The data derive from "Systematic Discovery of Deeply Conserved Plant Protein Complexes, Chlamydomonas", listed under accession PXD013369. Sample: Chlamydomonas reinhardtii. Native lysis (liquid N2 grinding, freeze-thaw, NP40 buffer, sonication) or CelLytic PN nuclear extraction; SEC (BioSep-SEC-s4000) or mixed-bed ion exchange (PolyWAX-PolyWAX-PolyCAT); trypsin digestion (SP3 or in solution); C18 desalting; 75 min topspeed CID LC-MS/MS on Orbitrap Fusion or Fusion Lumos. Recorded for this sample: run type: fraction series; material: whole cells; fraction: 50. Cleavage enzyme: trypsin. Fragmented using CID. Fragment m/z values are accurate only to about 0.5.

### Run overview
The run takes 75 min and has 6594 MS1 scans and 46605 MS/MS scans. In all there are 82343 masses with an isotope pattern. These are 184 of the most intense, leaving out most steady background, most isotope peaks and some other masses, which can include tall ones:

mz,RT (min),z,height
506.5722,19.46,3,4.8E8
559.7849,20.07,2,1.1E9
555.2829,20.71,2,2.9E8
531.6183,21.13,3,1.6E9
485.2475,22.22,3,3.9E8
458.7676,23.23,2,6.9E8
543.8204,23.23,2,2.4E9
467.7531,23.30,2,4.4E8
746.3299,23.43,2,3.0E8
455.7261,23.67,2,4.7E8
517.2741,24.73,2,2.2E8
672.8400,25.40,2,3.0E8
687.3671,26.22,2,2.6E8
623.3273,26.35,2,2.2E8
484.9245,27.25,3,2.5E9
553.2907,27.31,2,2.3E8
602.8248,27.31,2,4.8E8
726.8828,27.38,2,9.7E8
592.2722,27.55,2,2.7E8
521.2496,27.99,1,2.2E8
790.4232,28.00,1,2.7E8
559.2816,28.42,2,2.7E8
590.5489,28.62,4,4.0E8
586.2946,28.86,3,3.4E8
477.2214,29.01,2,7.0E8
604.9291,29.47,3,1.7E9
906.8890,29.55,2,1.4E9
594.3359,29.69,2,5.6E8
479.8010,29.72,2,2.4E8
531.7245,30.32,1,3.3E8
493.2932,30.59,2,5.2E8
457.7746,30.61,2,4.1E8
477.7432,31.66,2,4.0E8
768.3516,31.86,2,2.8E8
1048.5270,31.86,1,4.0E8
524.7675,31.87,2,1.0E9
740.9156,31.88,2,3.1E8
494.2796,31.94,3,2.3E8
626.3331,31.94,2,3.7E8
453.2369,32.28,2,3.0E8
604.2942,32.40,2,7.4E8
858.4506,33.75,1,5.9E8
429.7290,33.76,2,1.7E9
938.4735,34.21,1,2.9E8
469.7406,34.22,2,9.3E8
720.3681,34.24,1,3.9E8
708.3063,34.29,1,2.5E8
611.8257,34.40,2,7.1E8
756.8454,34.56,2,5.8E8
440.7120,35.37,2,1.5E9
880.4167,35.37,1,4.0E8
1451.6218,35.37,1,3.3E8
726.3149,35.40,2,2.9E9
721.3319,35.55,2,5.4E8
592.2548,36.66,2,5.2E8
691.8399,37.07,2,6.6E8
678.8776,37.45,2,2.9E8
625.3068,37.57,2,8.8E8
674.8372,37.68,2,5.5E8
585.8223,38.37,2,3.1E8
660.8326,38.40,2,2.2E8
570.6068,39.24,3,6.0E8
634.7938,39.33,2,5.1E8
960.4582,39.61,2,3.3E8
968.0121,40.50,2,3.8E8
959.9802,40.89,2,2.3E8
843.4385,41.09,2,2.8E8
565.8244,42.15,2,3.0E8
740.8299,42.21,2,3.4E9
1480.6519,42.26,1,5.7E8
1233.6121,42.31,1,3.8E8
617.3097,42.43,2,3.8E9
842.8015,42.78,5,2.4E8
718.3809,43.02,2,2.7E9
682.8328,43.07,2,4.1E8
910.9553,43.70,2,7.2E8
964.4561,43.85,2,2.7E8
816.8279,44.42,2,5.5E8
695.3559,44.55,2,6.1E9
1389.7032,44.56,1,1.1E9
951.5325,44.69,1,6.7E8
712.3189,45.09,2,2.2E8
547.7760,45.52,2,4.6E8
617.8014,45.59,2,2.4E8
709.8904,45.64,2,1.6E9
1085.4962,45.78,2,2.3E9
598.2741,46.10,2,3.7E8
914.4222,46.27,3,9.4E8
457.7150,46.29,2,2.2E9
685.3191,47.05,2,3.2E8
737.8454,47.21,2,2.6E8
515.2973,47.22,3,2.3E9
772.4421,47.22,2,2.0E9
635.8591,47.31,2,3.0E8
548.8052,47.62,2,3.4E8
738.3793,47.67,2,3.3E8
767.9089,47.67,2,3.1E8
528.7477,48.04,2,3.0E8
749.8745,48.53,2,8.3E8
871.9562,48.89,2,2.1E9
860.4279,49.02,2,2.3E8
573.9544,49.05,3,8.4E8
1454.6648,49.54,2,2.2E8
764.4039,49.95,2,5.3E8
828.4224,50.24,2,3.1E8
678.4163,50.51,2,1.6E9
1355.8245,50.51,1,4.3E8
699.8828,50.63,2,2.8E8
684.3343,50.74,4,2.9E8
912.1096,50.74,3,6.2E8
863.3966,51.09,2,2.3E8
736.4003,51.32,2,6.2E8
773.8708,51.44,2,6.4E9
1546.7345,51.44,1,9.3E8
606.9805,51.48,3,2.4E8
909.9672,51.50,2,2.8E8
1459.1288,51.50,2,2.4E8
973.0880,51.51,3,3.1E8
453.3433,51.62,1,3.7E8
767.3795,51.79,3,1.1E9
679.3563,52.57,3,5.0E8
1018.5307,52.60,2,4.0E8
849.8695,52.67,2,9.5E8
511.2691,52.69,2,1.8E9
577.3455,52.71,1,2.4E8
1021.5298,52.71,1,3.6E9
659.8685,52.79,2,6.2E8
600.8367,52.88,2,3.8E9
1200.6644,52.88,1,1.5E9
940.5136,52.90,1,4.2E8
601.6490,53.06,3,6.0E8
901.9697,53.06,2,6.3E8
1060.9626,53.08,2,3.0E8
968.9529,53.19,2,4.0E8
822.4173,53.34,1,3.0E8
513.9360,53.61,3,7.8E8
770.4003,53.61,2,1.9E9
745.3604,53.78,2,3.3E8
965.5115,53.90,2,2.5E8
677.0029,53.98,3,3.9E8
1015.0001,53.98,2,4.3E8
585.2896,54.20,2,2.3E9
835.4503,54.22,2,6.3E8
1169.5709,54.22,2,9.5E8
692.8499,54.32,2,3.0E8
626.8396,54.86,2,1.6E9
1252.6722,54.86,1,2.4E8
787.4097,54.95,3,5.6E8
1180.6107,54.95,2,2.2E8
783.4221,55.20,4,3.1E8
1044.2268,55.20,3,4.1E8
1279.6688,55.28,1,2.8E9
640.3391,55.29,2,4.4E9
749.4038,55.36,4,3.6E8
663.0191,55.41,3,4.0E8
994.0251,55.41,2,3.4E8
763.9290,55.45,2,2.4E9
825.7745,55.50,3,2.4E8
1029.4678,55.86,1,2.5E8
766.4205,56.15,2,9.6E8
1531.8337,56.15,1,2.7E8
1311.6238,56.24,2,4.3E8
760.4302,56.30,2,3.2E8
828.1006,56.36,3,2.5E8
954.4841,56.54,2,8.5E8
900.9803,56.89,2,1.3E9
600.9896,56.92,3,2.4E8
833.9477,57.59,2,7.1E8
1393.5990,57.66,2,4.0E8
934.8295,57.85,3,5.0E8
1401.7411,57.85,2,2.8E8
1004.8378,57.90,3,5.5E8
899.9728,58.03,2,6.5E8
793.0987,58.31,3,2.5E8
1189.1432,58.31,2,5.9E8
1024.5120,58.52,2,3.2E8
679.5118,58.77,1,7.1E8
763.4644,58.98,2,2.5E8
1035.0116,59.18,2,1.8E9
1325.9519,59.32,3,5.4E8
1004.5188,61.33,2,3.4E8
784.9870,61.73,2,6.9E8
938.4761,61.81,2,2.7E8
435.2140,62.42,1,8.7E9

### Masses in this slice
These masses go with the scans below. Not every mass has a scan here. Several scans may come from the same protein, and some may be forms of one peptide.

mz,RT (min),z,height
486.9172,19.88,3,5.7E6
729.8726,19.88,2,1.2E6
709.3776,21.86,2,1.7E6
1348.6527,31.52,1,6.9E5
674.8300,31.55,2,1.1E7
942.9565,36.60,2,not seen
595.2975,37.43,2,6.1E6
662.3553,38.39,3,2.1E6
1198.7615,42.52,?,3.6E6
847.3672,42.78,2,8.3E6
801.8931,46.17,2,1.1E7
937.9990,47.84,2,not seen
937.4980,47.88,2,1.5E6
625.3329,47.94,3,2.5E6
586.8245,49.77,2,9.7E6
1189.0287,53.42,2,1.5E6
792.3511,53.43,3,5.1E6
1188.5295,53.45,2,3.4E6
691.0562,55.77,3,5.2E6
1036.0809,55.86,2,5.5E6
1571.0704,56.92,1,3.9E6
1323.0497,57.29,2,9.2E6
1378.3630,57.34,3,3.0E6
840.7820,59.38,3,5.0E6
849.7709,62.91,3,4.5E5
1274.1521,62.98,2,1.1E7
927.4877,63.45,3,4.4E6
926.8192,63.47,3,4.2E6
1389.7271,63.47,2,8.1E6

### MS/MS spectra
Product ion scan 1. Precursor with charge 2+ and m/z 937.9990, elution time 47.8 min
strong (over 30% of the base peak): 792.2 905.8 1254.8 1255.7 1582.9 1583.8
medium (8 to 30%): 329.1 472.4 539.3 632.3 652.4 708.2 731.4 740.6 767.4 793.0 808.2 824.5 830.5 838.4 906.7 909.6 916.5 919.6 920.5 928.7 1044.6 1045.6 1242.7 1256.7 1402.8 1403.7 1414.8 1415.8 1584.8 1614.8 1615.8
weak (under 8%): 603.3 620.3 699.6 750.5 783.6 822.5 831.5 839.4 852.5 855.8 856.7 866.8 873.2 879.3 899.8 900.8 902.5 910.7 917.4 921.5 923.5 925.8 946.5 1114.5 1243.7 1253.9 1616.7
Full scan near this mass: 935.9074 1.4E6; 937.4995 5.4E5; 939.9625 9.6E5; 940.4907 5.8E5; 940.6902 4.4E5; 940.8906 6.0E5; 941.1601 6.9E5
Annotation: 472.4: y(4); 632.3: y(5); 731.4: y(6); 1254.8: y(11); 1414.8: y(12); 708.2: y(12)^2+; 1582.9: y(14); 792.2: y(14)^2+; 620.3: b(5); 1242.7: b(11); 1402.8: b(12); 750.5: b(13)^2+; 1614.8: b(14); 808.2: b(14)^2+; 603.3: b(5)-NH3; 830.5: y(7) or b(7); 1044.6: y(9) or b(9); 928.7: precursor-H2O^2+; 1243.7: b(11) isotope; 1255.7: y(11) isotope; 1403.7: b(12) isotope; 1415.8: y(12) isotope; 1583.8: y(14) isotope; 1615.8: b(14) isotope
Proposed peptide: YKPAC[Carbamidomethyl]PILTVVC[Carbamidomethyl]PDIK as its M+1 isotope (confident, 99%)
Protein: a variant or close relative of Pyruvate kinase (CHLRE_02g147900v5, A0A2K3E3L1)

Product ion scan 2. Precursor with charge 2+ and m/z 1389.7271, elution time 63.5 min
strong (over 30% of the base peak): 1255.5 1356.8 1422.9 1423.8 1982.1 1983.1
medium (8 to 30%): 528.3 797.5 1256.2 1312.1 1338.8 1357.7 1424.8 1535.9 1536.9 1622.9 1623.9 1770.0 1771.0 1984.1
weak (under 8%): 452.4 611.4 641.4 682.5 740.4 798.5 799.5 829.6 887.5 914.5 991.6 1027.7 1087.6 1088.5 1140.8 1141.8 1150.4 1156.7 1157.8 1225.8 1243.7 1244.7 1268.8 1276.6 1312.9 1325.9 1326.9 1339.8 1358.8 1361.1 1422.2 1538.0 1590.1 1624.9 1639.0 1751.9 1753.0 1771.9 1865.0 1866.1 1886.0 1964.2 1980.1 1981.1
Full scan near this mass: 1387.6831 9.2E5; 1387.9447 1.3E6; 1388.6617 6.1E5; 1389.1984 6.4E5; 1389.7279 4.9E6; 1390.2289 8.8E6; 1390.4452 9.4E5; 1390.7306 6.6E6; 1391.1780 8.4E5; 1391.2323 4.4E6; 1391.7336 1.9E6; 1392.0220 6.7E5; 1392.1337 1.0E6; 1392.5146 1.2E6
Annotation: 799.5: y(7); 914.5: y(8); 1027.7: y(9); 1140.8: y(10); 1268.8: y(12); 1325.9: y(13); 1422.9: y(14); 1535.9: y(15); 1622.9: y(16); 1770.0: y(17); 1982.1: y(19); 1255.5: y(24)^2+; 1312.1: y(25)^2+; 611.4: b(6); 682.5: b(7); 797.5: b(8); 1156.7: b(11); 1243.7: b(12); 1356.8: b(13); 1639.0: b(17); 1865.0: b(19); 1980.1: b(20); 1964.2: y(19)-H2O; 1225.8: b(12)-H2O; 1338.8: b(13)-H2O; 798.5: b(8) isotope; 1141.8: y(10) isotope; 1157.8: b(11) isotope; 1244.7: b(12) isotope; 1326.9: y(13) isotope; 1357.7: b(13) isotope; 1423.8: y(14) isotope; 1536.9: y(15) isotope; 1623.9: y(16) isotope; 1771.0: y(17) isotope; 1866.1: b(19) isotope; 1981.1: b(20) isotope; 1983.1: y(19) isotope
Proposed peptide: GVLPIMADPDFSLPGGAILDYAIAYAK (confident, 99%)
Protein: Pyruvate kinase (CHLRE_02g147900v5, A0A2K3E3L1)

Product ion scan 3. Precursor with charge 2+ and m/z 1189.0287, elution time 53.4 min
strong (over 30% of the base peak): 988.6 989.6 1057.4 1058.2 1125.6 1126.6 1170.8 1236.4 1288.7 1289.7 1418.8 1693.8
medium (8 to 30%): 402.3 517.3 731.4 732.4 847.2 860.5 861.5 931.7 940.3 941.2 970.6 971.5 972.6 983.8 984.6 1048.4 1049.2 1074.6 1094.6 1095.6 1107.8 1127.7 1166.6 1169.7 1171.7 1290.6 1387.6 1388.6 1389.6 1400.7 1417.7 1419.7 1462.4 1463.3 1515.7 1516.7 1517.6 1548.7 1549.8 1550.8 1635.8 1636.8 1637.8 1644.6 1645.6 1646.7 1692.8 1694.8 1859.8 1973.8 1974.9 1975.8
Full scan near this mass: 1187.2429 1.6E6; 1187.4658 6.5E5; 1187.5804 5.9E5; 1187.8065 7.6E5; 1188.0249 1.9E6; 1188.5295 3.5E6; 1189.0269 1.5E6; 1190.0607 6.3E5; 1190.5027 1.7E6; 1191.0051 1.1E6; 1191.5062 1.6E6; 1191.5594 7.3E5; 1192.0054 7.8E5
Annotation: 402.3: y(3); 517.3: y(4); 731.4: y(6); 860.5: y(7); 988.6: y(8); 1125.6: y(9); 1288.7: y(10); 1417.7: y(11); 1548.7: y(12); 1635.8: y(13); 1692.8: y(14); 847.2: y(14)^2+; 1057.4: y(17)^2+; 1387.6: b(11); 1515.7: b(12); 1644.6: b(13); 1973.8: b(16); 970.6: y(8)-H2O; 971.5: y(8)-NH3; 1400.7: y(11)-NH3; 940.3: y(15)^2+ or b(8)-H2O; 732.4: y(6) isotope; 861.5: y(7) isotope; 972.6: y(8)-NH3 isotope; 1126.6: y(9) isotope; 1289.7: y(10) isotope; 1516.7: b(12) isotope
Proposed peptide: FDFSWGSMEYHQETLDNLR as its M+2 isotope (confident, 98%)
Protein: Pyruvate kinase (CHLRE_02g147900v5, A0A2K3E3L1)

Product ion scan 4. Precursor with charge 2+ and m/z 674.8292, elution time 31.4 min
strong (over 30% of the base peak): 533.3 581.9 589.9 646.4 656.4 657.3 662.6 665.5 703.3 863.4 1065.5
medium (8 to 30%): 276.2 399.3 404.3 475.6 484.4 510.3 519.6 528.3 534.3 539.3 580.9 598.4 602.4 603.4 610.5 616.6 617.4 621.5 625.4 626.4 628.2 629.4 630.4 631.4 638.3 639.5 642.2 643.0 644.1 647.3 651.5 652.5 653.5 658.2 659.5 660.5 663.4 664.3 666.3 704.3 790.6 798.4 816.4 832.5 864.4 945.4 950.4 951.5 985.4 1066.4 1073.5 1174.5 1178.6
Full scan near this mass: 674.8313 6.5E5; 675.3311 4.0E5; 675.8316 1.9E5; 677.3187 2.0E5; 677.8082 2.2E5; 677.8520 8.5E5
Annotation: 276.2: y(2); 404.3: y(3); 533.3: y(4); 646.4: y(5); 703.3: y(6); 863.4: y(7); 950.4: y(8); 1065.5: y(9); 1178.6: y(10); 589.9: y(10)^2+; 639.5: y(11)^2+; 399.3: b(4); 816.4: b(8); 945.4: b(9); 1073.5: b(10); 1174.5: b(11); 629.4: y(5)-NH3; 798.4: b(8)-H2O; 665.5: precursor-H2O^2+; 534.3: y(4) isotope; 647.3: y(5) isotope; 704.3: y(6) isotope; 864.4: y(7) isotope; 951.5: y(8) isotope; 1066.4: y(9) isotope
Proposed peptide: AVLDSC[Carbamidomethyl]GLEQTR (confident, 99%)
Protein: Pyruvate kinase (CHLRE_02g147900v5, A0A2K3E3L1)

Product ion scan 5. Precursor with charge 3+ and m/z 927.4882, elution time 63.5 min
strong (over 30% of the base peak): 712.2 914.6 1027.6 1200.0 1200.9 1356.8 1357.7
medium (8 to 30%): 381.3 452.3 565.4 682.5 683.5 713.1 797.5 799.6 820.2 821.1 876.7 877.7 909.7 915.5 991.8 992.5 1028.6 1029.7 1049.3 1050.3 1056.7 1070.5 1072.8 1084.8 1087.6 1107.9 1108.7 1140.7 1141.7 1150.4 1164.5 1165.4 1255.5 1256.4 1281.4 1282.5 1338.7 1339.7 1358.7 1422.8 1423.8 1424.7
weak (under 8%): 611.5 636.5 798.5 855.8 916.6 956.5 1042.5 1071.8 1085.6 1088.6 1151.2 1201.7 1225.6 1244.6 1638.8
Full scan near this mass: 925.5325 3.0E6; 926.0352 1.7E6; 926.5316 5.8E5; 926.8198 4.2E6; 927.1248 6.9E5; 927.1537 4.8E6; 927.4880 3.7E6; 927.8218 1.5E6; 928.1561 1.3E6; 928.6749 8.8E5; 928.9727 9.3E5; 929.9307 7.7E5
Annotation: 381.3: y(3); 452.3: y(4); 565.4: y(5); 636.5: y(6); 799.6: y(7); 914.6: y(8); 1027.6: y(9); 1140.7: y(10); 1422.8: y(14); 712.2: y(14)^2+; 991.8: y(19)^2+; 1049.3: y(20)^2+; 1084.8: y(21)^2+; 1150.4: y(22)^2+; 1255.5: y(24)^2+; 611.5: b(6); 682.5: b(7); 797.5: b(8); 1356.8: b(13); 1638.8: b(17); 820.2: b(17)^2+; 1107.9: b(22)^2+; 1164.5: b(23)^2+; 1200.0: b(24)^2+; 1281.4: b(25)^2+; 1225.6: b(12)-H2O; 1338.7: b(13)-H2O; 876.7: b(18)^2+ or y(17)-H2O^2+; 683.5: b(7) isotope; 798.5: b(8) isotope; 915.5: y(8) isotope; 1028.6: y(9) isotope; 1141.7: y(10) isotope; 1339.7: b(13)-H2O isotope; 1357.7: b(13) isotope; 1423.8: y(14) isotope
Proposed peptide: GVLPIMADPDFSLPGGAILDYAIAYAK as its M+2 isotope (confident, 99%)
Protein: Pyruvate kinase (CHLRE_02g147900v5, A0A2K3E3L1)

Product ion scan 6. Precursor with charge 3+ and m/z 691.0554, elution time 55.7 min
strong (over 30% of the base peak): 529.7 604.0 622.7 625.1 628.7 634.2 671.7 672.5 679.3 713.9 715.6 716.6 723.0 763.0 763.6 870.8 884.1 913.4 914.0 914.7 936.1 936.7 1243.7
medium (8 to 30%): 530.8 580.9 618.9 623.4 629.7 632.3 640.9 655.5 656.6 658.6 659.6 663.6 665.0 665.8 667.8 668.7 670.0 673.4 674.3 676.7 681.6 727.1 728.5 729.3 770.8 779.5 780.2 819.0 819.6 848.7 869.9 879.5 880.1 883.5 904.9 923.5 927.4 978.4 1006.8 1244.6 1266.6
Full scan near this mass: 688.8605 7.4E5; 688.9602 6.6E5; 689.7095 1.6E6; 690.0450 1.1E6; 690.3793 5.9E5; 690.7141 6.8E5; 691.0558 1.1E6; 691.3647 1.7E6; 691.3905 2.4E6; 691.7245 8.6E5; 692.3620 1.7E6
Annotation: 529.7: y(5); 628.7: y(6); 715.6: y(7); 658.6: y(12)^2+; 779.5: y(14)^2+; 879.5: y(16)^2+; 936.1: y(17)^2+; 1243.7: b(11); 622.7: b(11)^2+; 679.3: b(12)^2+; 530.8: y(5) isotope; 629.7: y(6) isotope; 716.6: y(7) isotope; 1244.6: b(11) isotope
Proposed peptide: SLLSILEEDKDLSVPALTK (confident, 99%)
Protein: Pyruvate kinase (CHLRE_02g147900v5, A0A2K3E3L1)

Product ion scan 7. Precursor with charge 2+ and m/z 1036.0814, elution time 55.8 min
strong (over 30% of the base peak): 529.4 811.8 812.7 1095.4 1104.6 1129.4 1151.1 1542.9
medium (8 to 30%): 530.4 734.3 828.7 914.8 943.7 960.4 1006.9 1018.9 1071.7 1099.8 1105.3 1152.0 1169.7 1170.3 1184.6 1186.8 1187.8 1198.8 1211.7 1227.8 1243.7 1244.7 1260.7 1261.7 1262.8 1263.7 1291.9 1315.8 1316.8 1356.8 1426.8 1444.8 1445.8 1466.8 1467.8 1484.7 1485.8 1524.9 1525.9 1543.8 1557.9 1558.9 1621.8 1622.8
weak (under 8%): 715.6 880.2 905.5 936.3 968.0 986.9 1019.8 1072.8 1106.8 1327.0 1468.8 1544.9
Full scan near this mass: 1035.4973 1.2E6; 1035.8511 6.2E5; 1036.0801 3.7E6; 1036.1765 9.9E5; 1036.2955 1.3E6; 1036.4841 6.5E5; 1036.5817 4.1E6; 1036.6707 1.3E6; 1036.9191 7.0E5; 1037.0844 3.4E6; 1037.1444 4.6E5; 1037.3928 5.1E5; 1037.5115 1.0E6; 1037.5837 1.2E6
Same neutral mass as scan 6, in a different charge state and at about the same time. The peaks in common include scan 6's b(11), y(5), y(7) and y(17)^2+.
Annotation: 529.4: y(5); 715.6: y(7); 828.7: y(8); 943.7: y(9); 1071.7: y(10); 1186.8: y(11); 1315.8: y(12); 1444.8: y(13); 1557.9: y(14); 936.3: y(17)^2+; 1243.7: b(11); 1356.8: b(12); 1542.9: b(14); 1169.7: y(11)-NH3; 1524.9: b(14)-H2O; 1622.8: b(15)-NH3; 1426.8: y(13)-H2O or b(13)-NH3; 530.4: y(5) isotope; 1072.8: y(10) isotope; 1187.8: y(11) isotope; 1244.7: b(11) isotope; 1316.8: y(12) isotope; 1445.8: y(13) isotope; 1543.8: b(14) isotope; 1558.9: y(14) isotope
Proposed peptide: SLLSILEEDKDLSVPALTK (confident, 99%)
Protein: Pyruvate kinase (CHLRE_02g147900v5, A0A2K3E3L1)

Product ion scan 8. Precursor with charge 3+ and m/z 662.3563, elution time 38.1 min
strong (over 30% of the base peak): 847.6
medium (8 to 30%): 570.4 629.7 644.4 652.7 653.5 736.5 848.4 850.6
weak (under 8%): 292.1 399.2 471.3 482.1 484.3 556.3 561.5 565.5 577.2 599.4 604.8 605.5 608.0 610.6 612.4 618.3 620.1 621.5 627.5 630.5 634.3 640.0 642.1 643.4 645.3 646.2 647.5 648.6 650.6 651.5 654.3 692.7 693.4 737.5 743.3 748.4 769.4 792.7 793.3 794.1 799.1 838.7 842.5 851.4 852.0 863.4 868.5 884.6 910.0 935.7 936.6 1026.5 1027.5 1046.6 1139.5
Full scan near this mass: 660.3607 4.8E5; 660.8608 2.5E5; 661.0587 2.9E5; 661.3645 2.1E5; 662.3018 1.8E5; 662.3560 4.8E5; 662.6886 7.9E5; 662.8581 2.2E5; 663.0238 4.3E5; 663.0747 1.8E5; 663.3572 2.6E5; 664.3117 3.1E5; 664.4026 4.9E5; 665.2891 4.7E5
Annotation: 484.3: y(4); 743.3: y(7); 842.5: y(8); 471.3: y(9)^2+; 799.1: y(15)^2+; 847.6: y(16)^2+; 292.1: b(2)
Proposed peptide: YKPAC[Carbamidomethyl]PILTVVTSAHEAK (confident, 99%)
Protein: Pyruvate kinase (CHLRE_02g147900v5, A0A2K3E3L1)

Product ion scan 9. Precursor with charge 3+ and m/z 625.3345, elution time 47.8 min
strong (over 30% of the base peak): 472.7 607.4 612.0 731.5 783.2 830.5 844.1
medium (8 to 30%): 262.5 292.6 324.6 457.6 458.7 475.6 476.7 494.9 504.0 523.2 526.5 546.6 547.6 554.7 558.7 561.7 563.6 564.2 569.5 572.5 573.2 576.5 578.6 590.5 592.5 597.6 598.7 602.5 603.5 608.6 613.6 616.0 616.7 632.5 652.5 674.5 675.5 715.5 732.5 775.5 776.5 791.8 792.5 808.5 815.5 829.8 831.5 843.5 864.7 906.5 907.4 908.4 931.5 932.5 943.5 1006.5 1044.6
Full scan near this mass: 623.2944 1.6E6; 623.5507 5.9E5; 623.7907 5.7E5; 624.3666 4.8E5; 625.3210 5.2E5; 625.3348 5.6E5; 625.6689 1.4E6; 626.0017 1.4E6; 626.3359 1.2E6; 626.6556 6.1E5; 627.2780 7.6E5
Annotation: 632.5: y(5); 731.5: y(6); 931.5: y(8); 943.5: b(8); 472.7: b(8)^2+; 572.5: b(10)^2+; 864.7: b(15)^2+; 783.2: y(14)-H2O^2+; 563.6: b(10)-H2O^2+; 523.2: y(9)^2+ or b(9)^2+; 830.5: y(7) or b(7); 1044.6: y(9) or b(9); 732.5: y(6) isotope; 932.5: y(8) isotope
Proposed peptide: YKPAC[Carbamidomethyl]PILTVVC[Carbamidomethyl]PDIK (confident, 99%)
Protein: a variant or close relative of Pyruvate kinase (CHLRE_02g147900v5, A0A2K3E3L1)

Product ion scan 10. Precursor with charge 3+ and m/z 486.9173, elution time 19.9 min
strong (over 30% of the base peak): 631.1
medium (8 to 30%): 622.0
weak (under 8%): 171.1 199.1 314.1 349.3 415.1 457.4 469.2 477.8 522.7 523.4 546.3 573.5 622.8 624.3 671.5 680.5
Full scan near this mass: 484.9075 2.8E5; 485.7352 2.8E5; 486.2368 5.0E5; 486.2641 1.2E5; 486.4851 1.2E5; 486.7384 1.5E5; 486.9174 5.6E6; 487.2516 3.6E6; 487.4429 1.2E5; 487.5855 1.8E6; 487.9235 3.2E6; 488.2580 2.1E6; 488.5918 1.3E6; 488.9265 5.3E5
Annotation: 349.3: y(6)^2+; 522.7: y(9)^2+; 573.5: y(10)^2+; 631.1: y(11)^2+; 199.1: b(2); 546.3: b(5); 622.0: y(11)-H2O^2+; 171.1: a(2)
Proposed peptide: VVDTMTDAPRPTR (confident, 99%)
Protein: Pyruvate kinase (CHLRE_02g147900v5, A0A2K3E3L1)

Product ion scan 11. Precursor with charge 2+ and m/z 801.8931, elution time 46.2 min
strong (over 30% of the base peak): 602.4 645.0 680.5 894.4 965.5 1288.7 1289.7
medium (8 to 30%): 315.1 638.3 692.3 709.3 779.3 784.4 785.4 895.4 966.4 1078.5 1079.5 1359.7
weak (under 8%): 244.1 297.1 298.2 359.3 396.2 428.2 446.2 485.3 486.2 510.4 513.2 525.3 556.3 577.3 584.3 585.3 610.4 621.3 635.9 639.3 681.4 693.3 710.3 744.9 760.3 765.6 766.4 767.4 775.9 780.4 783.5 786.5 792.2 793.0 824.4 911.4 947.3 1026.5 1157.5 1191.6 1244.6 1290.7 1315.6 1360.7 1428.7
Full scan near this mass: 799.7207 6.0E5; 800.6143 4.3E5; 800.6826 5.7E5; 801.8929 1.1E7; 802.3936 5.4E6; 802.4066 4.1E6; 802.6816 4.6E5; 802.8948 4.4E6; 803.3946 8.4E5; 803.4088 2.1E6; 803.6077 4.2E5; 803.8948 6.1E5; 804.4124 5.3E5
Annotation: 359.3: y(3); 446.2: y(4); 577.3: y(5); 692.3: y(6); 779.3: y(7); 894.4: y(8); 965.5: y(9); 1078.5: y(10); 1191.6: y(11); 1288.7: y(12); 645.0: y(12)^2+; 1359.7: y(13); 680.5: y(13)^2+; 744.9: y(14)^2+; 244.1: b(2); 315.1: b(3); 525.3: b(5); 638.3: b(6); 709.3: b(7); 824.4: b(8); 911.4: b(9); 1026.5: b(10); 1157.5: b(11); 1244.6: b(12); 1315.6: b(13); 1428.7: b(14); 428.2: y(4)-H2O; 297.1: b(3)-H2O; 621.3: b(6)-NH3; 610.4: a(6); 793.0: precursor-H2O^2+; 639.3: b(6) isotope; 693.3: y(6) isotope; 710.3: b(7) isotope; 780.4: y(7) isotope; 895.4: y(8) isotope; 966.4: y(9) isotope; 1079.5: y(10) isotope; 1289.7: y(12) isotope; 1360.7: y(13) isotope
Proposed peptide: NEAPILADSDMSAIR (confident, 99%)
Protein: Pyruvate kinase (CHLRE_02g147900v5, A0A2K3E3L1)

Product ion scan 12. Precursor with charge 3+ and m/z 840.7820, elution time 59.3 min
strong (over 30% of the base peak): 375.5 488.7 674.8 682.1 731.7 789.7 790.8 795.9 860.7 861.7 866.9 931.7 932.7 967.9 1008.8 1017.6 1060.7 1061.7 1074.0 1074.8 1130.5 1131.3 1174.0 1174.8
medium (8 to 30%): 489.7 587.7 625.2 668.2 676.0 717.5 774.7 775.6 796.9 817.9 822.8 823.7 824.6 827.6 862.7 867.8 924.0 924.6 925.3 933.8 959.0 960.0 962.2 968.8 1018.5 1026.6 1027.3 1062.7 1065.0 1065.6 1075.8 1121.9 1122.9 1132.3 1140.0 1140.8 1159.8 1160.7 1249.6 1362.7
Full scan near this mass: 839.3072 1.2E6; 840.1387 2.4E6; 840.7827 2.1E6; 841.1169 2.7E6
Annotation: 375.5: y(3); 488.7: y(4); 587.7: y(5); 674.8: y(6); 789.7: y(7); 860.7: y(8); 931.7: y(9); 1060.7: y(10); 1159.8: y(11); 1140.0: y(22)^2+; 625.2: b(12)^2+; 866.9: b(17)^2+; 967.9: b(19)^2+; 1074.0: b(21)^2+; 1130.5: b(22)^2+; 1174.0: b(23)^2+; 1065.0: b(21)-H2O^2+; 489.7: y(4) isotope; 676.0: y(6) isotope; 861.7: y(8) isotope; 1061.7: y(10) isotope
Proposed peptide: IENLEGLVHAGDIVEAADSVLLSR (confident, 99%)
Protein: Pyruvate kinase (CHLRE_02g147900v5, A0A2K3E3L1)

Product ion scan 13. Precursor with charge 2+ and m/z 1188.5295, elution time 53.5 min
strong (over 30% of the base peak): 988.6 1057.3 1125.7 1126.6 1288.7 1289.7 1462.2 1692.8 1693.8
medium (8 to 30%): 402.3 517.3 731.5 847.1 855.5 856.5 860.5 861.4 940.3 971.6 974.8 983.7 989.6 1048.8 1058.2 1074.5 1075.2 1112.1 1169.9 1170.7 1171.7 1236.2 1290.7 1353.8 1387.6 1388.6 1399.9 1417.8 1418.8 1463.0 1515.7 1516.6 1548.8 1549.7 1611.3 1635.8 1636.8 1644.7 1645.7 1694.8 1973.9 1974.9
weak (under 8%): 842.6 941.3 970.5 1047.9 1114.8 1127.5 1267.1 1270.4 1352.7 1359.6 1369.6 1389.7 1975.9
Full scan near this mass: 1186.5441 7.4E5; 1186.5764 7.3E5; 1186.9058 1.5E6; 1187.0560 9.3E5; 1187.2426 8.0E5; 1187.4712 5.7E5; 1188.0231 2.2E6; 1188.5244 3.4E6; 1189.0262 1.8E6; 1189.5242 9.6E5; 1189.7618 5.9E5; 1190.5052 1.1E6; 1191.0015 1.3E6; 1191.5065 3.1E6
Annotation: 402.3: y(3); 517.3: y(4); 731.5: y(6); 860.5: y(7); 988.6: y(8); 1125.7: y(9); 1288.7: y(10); 1417.8: y(11); 1548.8: y(12); 1635.8: y(13); 1692.8: y(14); 847.1: y(14)^2+; 983.7: y(16)^2+; 1057.3: y(17)^2+; 1114.8: y(18)^2+; 1387.6: b(11); 1515.7: b(12); 1644.7: b(13); 1973.9: b(16); 842.6: y(7)-H2O; 970.5: y(8)-H2O; 971.6: y(8)-NH3; 1047.9: y(17)-H2O^2+; 1369.6: b(11)-H2O; 1359.6: a(11); 861.4: y(7) isotope; 989.6: y(8) isotope; 1126.6: y(9) isotope; 1289.7: y(10) isotope; 1388.6: b(11) isotope; 1418.8: y(11) isotope; 1516.6: b(12) isotope; 1549.7: y(12) isotope; 1636.8: y(13) isotope; 1645.7: b(13) isotope; 1693.8: y(14) isotope; 1974.9: b(16) isotope
Proposed peptide: FDFSWGSMEYHQETLDNLR as its M+1 isotope (confident, 99%)
Protein: Pyruvate kinase (CHLRE_02g147900v5, A0A2K3E3L1)

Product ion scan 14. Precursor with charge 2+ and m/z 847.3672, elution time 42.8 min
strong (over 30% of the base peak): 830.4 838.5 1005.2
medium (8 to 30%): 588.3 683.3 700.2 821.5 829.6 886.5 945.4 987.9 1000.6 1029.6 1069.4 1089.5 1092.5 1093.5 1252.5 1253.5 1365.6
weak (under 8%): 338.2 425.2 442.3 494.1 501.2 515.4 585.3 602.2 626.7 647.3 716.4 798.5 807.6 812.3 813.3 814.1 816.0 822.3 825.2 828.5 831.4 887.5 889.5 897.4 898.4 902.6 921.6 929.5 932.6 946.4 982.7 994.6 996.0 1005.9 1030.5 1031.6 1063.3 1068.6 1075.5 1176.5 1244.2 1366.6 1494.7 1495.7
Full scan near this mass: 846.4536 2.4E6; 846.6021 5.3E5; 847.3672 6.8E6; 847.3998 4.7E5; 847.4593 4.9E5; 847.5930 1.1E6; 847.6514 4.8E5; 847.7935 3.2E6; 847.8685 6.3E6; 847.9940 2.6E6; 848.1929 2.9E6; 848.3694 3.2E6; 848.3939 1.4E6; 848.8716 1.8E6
Annotation: 338.2: y(2); 501.2: y(3); 588.3: y(4); 716.4: y(5); 830.4: y(6); 945.4: y(7); 1092.5: y(8); 1252.5: y(9); 1365.6: y(10); 683.3: y(10)^2+; 1494.7: y(11); 442.3: b(4); 602.2: b(5); 812.3: y(6)-H2O; 813.3: y(6)-NH3; 1075.5: y(8)-NH3; 425.2: b(4)-NH3; 585.3: b(5)-NH3; 1089.5: b(9)-NH3; 1176.5: b(10)-NH3; 838.5: precursor-H2O^2+; 831.4: y(6) isotope; 946.4: y(7) isotope; 1093.5: y(8) isotope; 1253.5: y(9) isotope; 1366.6: y(10) isotope; 1495.7: y(11) isotope
Proposed peptide: QAELC[Carbamidomethyl]FDNQSYYR (confident, 99%)
Protein: Pyruvate kinase (CHLRE_02g147900v5, A0A2K3E3L1)

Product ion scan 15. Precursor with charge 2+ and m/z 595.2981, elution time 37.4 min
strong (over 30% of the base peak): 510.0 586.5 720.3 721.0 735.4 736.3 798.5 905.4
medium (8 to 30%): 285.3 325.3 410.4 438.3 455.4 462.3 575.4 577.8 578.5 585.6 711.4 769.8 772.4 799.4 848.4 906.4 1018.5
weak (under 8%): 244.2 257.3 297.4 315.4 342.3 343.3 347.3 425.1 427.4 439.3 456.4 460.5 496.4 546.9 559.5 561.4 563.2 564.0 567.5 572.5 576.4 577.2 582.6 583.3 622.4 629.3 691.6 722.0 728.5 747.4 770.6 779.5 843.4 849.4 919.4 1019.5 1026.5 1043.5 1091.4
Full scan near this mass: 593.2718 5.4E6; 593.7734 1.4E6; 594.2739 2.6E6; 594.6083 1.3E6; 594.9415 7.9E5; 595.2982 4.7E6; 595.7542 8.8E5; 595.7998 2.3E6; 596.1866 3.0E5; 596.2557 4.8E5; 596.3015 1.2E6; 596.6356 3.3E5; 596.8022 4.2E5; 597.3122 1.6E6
Annotation: 347.3: y(3); 462.3: y(4); 575.4: y(5); 735.4: y(6); 848.4: y(7); 905.4: y(8); 1018.5: y(9); 510.0: y(9)^2+; 285.3: b(3); 342.3: b(4); 455.4: b(5); 728.5: b(7); 843.4: b(8); 1043.5: b(10); 325.3: b(4)-NH3; 438.3: b(5)-NH3; 711.4: b(7)-NH3; 1026.5: b(10)-NH3; 257.3: a(3); 586.5: precursor-H2O^2+; 439.3: b(5)-NH3 isotope; 456.4: b(5) isotope; 576.4: y(5) isotope; 736.3: y(6) isotope; 849.4: y(7) isotope; 906.4: y(8) isotope; 1019.5: y(9) isotope
Proposed peptide: GNLGIC[Carbamidomethyl]LDAEK (confident, 99%)
Protein: Pyruvate kinase (CHLRE_02g147900v5, A0A2K3E3L1)

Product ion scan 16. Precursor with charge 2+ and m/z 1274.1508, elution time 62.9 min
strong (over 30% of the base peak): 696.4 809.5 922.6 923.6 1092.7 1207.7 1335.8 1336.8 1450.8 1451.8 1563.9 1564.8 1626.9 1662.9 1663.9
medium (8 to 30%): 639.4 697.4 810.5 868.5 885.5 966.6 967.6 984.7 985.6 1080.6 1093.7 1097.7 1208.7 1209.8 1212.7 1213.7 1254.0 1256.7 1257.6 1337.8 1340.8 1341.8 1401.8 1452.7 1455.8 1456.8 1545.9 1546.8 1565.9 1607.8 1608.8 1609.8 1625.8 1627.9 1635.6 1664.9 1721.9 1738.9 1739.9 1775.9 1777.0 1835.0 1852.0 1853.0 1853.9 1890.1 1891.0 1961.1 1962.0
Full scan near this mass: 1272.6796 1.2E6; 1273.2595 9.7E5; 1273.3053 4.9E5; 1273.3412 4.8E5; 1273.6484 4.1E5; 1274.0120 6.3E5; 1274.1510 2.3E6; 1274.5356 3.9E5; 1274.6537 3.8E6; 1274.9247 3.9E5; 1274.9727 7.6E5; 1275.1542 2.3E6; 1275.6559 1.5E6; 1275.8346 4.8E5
Annotation: 639.4: y(5); 696.4: y(6); 809.5: y(7); 922.6: y(8); 1092.7: y(10); 1207.7: y(11); 1335.8: y(13); 1450.8: y(14); 1563.9: y(15); 1662.9: y(16); 1775.9: y(17); 1890.1: y(18); 1961.1: y(19); 885.5: b(9); 984.7: b(10); 1097.7: b(11); 1212.7: b(12); 1340.8: b(14); 1455.8: b(15); 1625.8: b(17); 1738.9: b(18); 1852.0: b(19); 1545.9: y(15)-H2O; 868.5: b(9)-NH3; 966.6: b(10)-H2O; 967.6: b(10)-NH3; 1080.6: b(11)-NH3; 1607.8: b(17)-H2O; 1608.8: b(17)-NH3; 1721.9: b(18)-NH3; 1835.0: b(19)-NH3; 697.4: y(6) isotope; 810.5: y(7) isotope; 923.6: y(8) isotope; 985.6: b(10) isotope; 1093.7: y(10) isotope; 1208.7: y(11) isotope; 1213.7: b(12) isotope; 1336.8: y(13) isotope; 1341.8: b(14) isotope; 1451.8: y(14) isotope; 1456.8: b(15) isotope; 1564.8: y(15) isotope; 1609.8: b(17)-NH3 isotope; 1626.9: b(17) isotope; 1663.9: y(16) isotope; 1739.9: b(18) isotope; 1853.0: b(19) isotope; 1962.0: y(19) isotope
Proposed peptide: AEATDVANLVLDGADGILLGSETFR (confident, 99%)
Protein: Pyruvate kinase (CHLRE_02g147900v5, A0A2K3E3L1)

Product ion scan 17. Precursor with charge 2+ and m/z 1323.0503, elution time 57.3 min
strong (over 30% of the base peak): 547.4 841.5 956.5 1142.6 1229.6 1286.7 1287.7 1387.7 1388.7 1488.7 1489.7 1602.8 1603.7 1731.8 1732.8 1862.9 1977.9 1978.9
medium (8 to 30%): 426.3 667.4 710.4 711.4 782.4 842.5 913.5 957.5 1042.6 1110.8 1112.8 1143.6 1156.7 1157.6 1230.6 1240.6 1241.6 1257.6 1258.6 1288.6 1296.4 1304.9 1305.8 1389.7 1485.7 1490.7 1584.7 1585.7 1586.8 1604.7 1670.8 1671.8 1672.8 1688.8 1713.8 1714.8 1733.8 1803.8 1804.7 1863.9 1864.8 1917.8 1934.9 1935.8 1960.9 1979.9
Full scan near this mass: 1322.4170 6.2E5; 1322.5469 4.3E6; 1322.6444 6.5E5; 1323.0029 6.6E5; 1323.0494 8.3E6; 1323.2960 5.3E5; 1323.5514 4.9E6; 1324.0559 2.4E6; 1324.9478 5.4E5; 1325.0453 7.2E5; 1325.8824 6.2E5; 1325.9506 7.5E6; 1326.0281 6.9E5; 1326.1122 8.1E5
Annotation: 547.4: y(5); 710.4: y(6); 841.5: y(7); 956.5: y(8); 1142.6: y(9); 1229.6: y(10); 1286.7: y(11); 1387.7: y(12); 1488.7: y(13); 1602.8: y(14); 1731.8: y(15); 1862.9: y(16); 1977.9: y(17); 426.3: b(3); 667.4: b(5); 782.4: b(6); 913.5: b(7); 1042.6: b(8); 1156.7: b(9); 1257.6: b(10); 1688.8: b(14); 1803.8: b(15); 1934.9: b(16); 1584.7: y(14)-H2O; 1585.7: y(14)-NH3; 1713.8: y(15)-H2O; 1714.8: y(15)-NH3; 1960.9: y(17)-NH3; 1240.6: b(10)-NH3; 1485.7: b(13)-NH3; 1670.8: b(14)-H2O; 1671.8: b(14)-NH3; 1917.8: b(16)-NH3; 711.4: y(6) isotope; 842.5: y(7) isotope; 957.5: y(8) isotope; 1143.6: y(9) isotope; 1157.6: b(9) isotope; 1230.6: y(10) isotope; 1241.6: b(10)-NH3 isotope; 1258.6: b(10) isotope; 1287.7: y(11) isotope; 1388.7: y(12) isotope; 1489.7: y(13) isotope; 1586.8: y(14)-NH3 isotope; 1603.7: y(14) isotope; 1672.8: b(14)-NH3 isotope; 1732.8: y(15) isotope; 1804.7: b(15) isotope; 1863.9: y(16) isotope; 1935.8: b(16) isotope; 1978.9: y(17) isotope
Proposed peptide: YFDLQDMENTTGSWDMYGVDEK as its M+1 isotope (confident, 99%)
Protein: Photosystem I reaction center subunit VI, chloroplastic (PSAH, P13352)

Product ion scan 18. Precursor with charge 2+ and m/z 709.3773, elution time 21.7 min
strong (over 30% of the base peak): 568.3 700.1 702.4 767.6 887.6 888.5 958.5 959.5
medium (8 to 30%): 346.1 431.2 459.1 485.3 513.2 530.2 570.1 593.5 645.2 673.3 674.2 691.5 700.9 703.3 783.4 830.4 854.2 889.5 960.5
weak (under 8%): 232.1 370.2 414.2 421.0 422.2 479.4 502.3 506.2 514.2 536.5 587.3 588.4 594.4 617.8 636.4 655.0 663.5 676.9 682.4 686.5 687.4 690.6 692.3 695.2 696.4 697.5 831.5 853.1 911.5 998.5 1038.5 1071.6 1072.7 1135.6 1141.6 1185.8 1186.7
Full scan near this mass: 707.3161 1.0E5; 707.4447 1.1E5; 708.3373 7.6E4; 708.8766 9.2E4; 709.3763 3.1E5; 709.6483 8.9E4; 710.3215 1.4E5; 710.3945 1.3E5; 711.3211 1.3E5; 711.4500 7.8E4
Annotation: 506.2: y(4); 702.4: y(6); 830.4: y(7); 887.6: y(8); 958.5: y(9); 1071.6: y(10); 536.5: y(10)^2+; 1185.8: y(11); 593.5: y(11)^2+; 673.3: y(12)^2+; 232.1: b(2); 346.1: b(3); 459.1: b(4); 530.2: b(5); 911.5: b(9); 1141.6: b(11); 513.2: b(5)-NH3; 431.2: a(4); 502.3: a(5); 700.1: precursor-H2O^2+; 514.2: b(5)-NH3 isotope; 703.3: y(6) isotope; 888.5: y(8) isotope; 959.5: y(9) isotope; 1072.7: y(10) isotope; 1186.7: y(11) isotope
Proposed peptide: AC[Carbamidomethyl]NLAGKPVMVTR as its M+1 isotope (confident, 99%)
Protein: Pyruvate kinase (CHLRE_02g147900v5, A0A2K3E3L1)

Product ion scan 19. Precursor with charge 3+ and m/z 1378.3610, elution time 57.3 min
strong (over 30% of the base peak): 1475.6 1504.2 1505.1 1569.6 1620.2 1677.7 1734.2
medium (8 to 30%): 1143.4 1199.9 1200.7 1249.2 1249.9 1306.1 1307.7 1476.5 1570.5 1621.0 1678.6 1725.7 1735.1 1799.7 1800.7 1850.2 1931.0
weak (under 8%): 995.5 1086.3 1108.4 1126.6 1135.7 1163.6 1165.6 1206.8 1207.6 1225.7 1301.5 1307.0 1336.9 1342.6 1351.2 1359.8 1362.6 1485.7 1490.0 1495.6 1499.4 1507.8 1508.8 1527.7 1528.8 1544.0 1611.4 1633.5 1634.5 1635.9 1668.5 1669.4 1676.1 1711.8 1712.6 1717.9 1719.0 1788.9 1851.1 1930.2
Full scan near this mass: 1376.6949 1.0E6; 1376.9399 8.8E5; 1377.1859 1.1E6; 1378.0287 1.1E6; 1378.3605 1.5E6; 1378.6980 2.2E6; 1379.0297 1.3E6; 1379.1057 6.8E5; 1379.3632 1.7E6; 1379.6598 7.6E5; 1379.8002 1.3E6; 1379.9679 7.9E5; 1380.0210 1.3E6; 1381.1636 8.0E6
Annotation: 1135.7: y(10); 1206.8: y(11); 1307.7: y(12); 1507.8: y(14); 1086.3: y(20)^2+; 1143.4: y(21)^2+; 1199.9: y(22)^2+; 1249.2: y(23)^2+; 1306.1: y(24)^2+; 1362.6: y(25)^2+; 1475.6: y(27)^2+; 1504.2: y(28)^2+; 1569.6: y(29)^2+; 1620.2: y(30)^2+; 1677.7: y(31)^2+; 1734.2: y(32)^2+; 1799.7: y(33)^2+; 1850.2: y(34)^2+; 1930.2: y(35)^2+; 995.5: b(8); 1126.6: b(9); 1635.9: b(14); 1499.4: b(27)^2+; 1490.0: y(14)-H2O; 1165.6: b(10)-H2O; 1207.6: y(11) isotope; 1508.8: y(14) isotope
Proposed peptide: LC[Carbamidomethyl]C[Carbamidomethyl]TMLDTMGPEIIVLNRPEAPISLTAGQTLTLTC[Carbamidomethyl]NK as its M+1 isotope (possible, 55%); LC[Carbamidomethyl]C[Carbamidomethyl]TMLDTMGPEIIVLN[Deamidated]RPEAPISLTAGQTLTLTC[Carbamidomethyl]NK (possible, 45%)
The extra dalton could be deamidation or an isotope peak.
Protein: Pyruvate kinase (CHLRE_02g147900v5, A0A2K3E3L1)

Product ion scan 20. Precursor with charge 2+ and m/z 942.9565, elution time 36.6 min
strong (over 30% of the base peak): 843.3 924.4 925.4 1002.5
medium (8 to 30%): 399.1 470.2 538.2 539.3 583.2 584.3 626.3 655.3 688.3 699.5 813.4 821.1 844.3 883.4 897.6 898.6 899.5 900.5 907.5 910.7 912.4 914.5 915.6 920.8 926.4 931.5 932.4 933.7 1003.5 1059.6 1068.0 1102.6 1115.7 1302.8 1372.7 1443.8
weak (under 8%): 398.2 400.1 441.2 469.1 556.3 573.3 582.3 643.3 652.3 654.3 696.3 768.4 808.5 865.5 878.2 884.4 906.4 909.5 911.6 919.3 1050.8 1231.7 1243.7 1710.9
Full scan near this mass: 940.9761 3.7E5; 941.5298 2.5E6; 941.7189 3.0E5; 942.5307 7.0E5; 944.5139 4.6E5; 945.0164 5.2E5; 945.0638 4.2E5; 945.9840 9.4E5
Annotation: 573.3: y(5); 688.3: y(6); 931.5: y(8); 1002.5: y(9); 1115.7: y(10); 1243.7: y(11); 1372.7: y(12); 1443.8: y(13); 843.3: y(16)^2+; 883.4: b(9); 1710.9: b(17); 556.3: y(5)-NH3; 914.5: y(8)-NH3; 865.5: b(9)-H2O; 884.4: b(9) isotope; 915.6: y(8)-NH3 isotope; 932.4: y(8) isotope; 1003.5: y(9) isotope
Proposed peptide: EAAAVAEQLADQDQQAAR (confident, 99%)
Protein: Uncharacterized protein (CHLRE_06g298850v5, A0A2K3DQS7)

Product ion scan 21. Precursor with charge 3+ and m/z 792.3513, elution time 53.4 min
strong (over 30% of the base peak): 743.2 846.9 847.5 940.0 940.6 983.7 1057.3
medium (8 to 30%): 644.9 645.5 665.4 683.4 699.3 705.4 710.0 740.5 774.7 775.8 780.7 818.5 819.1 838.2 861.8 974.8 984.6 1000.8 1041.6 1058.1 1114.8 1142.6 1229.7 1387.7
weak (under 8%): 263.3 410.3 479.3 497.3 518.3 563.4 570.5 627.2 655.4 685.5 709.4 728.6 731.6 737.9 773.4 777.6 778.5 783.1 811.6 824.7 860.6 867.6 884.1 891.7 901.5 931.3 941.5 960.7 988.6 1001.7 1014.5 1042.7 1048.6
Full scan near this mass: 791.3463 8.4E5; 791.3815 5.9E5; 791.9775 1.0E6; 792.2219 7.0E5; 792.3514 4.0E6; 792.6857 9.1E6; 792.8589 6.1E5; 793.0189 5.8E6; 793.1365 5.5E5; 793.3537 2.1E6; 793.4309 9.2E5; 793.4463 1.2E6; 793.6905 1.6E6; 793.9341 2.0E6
Annotation: 731.6: y(6); 860.6: y(7); 988.6: y(8); 563.4: y(9)^2+; 644.9: y(10)^2+; 709.4: y(11)^2+; 774.7: y(12)^2+; 818.5: y(13)^2+; 846.9: y(14)^2+; 940.0: y(15)^2+; 627.2: y(15)^3+; 983.7: y(16)^2+; 1057.3: y(17)^2+; 705.4: y(17)^3+; 1114.8: y(18)^2+; 263.3: b(2); 410.3: b(3); 497.3: b(4); 683.4: b(5); 740.5: b(6); 1387.7: b(11); 479.3: b(4)-H2O; 665.4: b(5)-H2O
Proposed peptide: FDFSWGSMEYHQETLDNLR (confident, 99%)
Protein: Pyruvate kinase (CHLRE_02g147900v5, A0A2K3E3L1)

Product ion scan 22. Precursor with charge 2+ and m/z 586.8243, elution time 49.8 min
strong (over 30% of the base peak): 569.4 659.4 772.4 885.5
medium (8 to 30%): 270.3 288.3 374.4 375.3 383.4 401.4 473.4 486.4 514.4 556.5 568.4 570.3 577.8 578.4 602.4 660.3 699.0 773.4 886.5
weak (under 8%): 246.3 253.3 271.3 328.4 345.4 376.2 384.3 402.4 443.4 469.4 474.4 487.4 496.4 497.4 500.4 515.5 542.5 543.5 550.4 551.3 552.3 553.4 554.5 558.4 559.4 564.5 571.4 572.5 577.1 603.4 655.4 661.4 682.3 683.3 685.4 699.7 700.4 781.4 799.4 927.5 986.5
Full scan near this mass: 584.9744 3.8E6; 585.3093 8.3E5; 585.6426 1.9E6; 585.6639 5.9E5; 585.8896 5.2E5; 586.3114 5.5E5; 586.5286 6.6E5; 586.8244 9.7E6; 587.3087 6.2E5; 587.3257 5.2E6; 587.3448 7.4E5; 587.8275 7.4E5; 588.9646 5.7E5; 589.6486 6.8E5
Annotation: 246.3: y(2); 374.4: y(3); 473.4: y(4); 602.4: y(5); 659.4: y(6); 772.4: y(7); 885.5: y(8); 986.5: y(9); 288.3: b(2); 401.4: b(3); 514.4: b(4); 700.4: b(6); 799.4: b(7); 927.5: b(8); 270.3: b(2)-H2O; 383.4: b(3)-H2O; 496.4: b(4)-H2O; 553.4: b(5)-H2O; 781.4: b(7)-H2O; 486.4: a(4); 577.8: precursor-H2O^2+; 384.3: b(3)-H2O isotope; 402.4: b(3) isotope; 474.4: y(4) isotope; 515.5: b(4) isotope; 603.4: y(5) isotope; 660.3: y(6) isotope; 773.4: y(7) isotope; 886.5: y(8) isotope
Proposed peptide: WTLLGEVQAR (confident, 99%)
Protein: Pyruvate kinase (CHLRE_02g147900v5, A0A2K3E3L1)

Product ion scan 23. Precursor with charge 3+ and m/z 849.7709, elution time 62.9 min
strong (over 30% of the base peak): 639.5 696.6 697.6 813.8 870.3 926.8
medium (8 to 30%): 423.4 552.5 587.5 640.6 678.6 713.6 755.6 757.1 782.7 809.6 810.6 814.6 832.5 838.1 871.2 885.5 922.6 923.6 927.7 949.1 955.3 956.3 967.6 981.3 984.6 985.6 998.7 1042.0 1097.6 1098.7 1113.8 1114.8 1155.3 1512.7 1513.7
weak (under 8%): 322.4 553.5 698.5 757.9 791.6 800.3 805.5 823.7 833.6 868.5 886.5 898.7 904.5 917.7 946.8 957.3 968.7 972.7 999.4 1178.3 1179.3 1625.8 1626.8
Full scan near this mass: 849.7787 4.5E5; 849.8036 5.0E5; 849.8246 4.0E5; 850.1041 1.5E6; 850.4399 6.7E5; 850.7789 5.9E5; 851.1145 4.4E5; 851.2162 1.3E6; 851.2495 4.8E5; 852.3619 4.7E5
Same neutral mass as scan 16, at another charge and at about the same time. The peaks in common include that scan's b(9), b(10), b(11), b(17), y(5), y(6), y(7) and y(8).
Annotation: 322.4: y(2); 423.4: y(3); 552.5: y(4); 639.5: y(5); 696.6: y(6); 809.6: y(7); 922.6: y(8); 782.7: y(15)^2+; 981.3: y(19)^2+; 587.5: b(6); 885.5: b(9); 984.6: b(10); 1097.6: b(11); 1512.7: b(16); 757.1: b(16)^2+; 1625.8: b(17); 813.8: b(17)^2+; 870.3: b(18)^2+; 926.8: b(19)^2+; 955.3: b(20)^2+; 998.7: b(21)^2+; 1113.8: b(23)^2+; 678.6: y(6)-H2O; 791.6: y(7)-H2O; 904.5: y(8)-H2O; 755.6: b(8)-NH3; 868.5: b(9)-NH3; 967.6: b(10)-NH3; 917.7: b(19)-H2O^2+; 1178.3: b(24)-H2O^2+; 553.5: y(4) isotope; 640.6: y(5) isotope; 697.6: y(6) isotope; 810.6: y(7) isotope; 886.5: b(9) isotope; 923.6: y(8) isotope; 968.7: b(10)-NH3 isotope; 985.6: b(10) isotope; 1513.7: b(16) isotope; 1626.8: b(17) isotope
Proposed peptide: AEATDVANLVLDGADGILLGSETFR (confident, 99%)
Protein: Pyruvate kinase (CHLRE_02g147900v5, A0A2K3E3L1)

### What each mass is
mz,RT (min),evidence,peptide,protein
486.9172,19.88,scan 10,VVDTMTDAPRPTR,Pyruvate kinase (A0A2K3E3L1)
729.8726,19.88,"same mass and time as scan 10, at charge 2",VVDTMTDAPRPTR,Pyruvate kinase (A0A2K3E3L1)
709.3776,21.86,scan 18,AC[Carbamidomethyl]NLAGKPVMVTR as its M+1 isotope,Pyruvate kinase (A0A2K3E3L1)
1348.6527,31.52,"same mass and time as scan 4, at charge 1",AVLDSC[Carbamidomethyl]GLEQTR,Pyruvate kinase (A0A2K3E3L1)
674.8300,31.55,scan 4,AVLDSC[Carbamidomethyl]GLEQTR,Pyruvate kinase (A0A2K3E3L1)
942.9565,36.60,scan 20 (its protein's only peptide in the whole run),EAAAVAEQLADQDQQAAR,Uncharacterized protein (A0A2K3DQS7) (rests on one peptide)
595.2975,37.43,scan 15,GNLGIC[Carbamidomethyl]LDAEK,Pyruvate kinase (A0A2K3E3L1)
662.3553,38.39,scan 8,YKPAC[Carbamidomethyl]PILTVVTSAHEAK,Pyruvate kinase (A0A2K3E3L1)
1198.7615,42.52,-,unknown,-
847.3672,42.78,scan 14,QAELC[Carbamidomethyl]FDNQSYYR,Pyruvate kinase (A0A2K3E3L1)
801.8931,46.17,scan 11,NEAPILADSDMSAIR,Pyruvate kinase (A0A2K3E3L1)
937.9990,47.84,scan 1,YKPAC[Carbamidomethyl]PILTVVC[Carbamidomethyl]PDIK as its M+1 isotope,a variant or close relative of Pyruvate kinase (A0A2K3E3L1)
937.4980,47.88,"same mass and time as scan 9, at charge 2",YKPAC[Carbamidomethyl]PILTVVC[Carbamidomethyl]PDIK,a variant or close relative of Pyruvate kinase (A0A2K3E3L1)
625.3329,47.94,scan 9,YKPAC[Carbamidomethyl]PILTVVC[Carbamidomethyl]PDIK,a variant or close relative of Pyruvate kinase (A0A2K3E3L1)
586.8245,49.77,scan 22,WTLLGEVQAR,Pyruvate kinase (A0A2K3E3L1)
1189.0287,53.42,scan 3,FDFSWGSMEYHQETLDNLR as its M+2 isotope,Pyruvate kinase (A0A2K3E3L1)
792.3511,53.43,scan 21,FDFSWGSMEYHQETLDNLR,Pyruvate kinase (A0A2K3E3L1)
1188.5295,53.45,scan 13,FDFSWGSMEYHQETLDNLR as its M+1 isotope,Pyruvate kinase (A0A2K3E3L1)
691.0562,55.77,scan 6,SLLSILEEDKDLSVPALTK,Pyruvate kinase (A0A2K3E3L1)
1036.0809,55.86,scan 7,SLLSILEEDKDLSVPALTK,Pyruvate kinase (A0A2K3E3L1)
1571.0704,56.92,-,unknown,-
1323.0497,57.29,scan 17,YFDLQDMENTTGSWDMYGVDEK as its M+1 isotope,PSAH
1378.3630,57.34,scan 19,LC[Carbamidomethyl]C[Carbamidomethyl]TMLDTMGPEIIVLNRPEAPISLTAGQTLTLTC[Carbamidomethyl]NK as its M+1 isotope (uncertain),Pyruvate kinase (A0A2K3E3L1)
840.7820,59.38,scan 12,IENLEGLVHAGDIVEAADSVLLSR,Pyruvate kinase (A0A2K3E3L1)
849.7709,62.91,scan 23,AEATDVANLVLDGADGILLGSETFR,Pyruvate kinase (A0A2K3E3L1)
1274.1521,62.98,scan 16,AEATDVANLVLDGADGILLGSETFR,Pyruvate kinase (A0A2K3E3L1)
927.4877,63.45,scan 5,GVLPIMADPDFSLPGGAILDYAIAYAK as its M+2 isotope,Pyruvate kinase (A0A2K3E3L1)
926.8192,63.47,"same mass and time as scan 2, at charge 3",GVLPIMADPDFSLPGGAILDYAIAYAK,Pyruvate kinase (A0A2K3E3L1)
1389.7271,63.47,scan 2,GVLPIMADPDFSLPGGAILDYAIAYAK,Pyruvate kinase (A0A2K3E3L1)

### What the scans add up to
- Scans 1, 2, 3, 4, 5, 6, 7, 8, 9, 10, 11, 12, 13, 14, 15, 16, 18, 19, 21, 22 and 23: 15 peptides of Pyruvate kinase (CHLRE_02g147900v5, A0A2K3E3L1) or of its close relatives.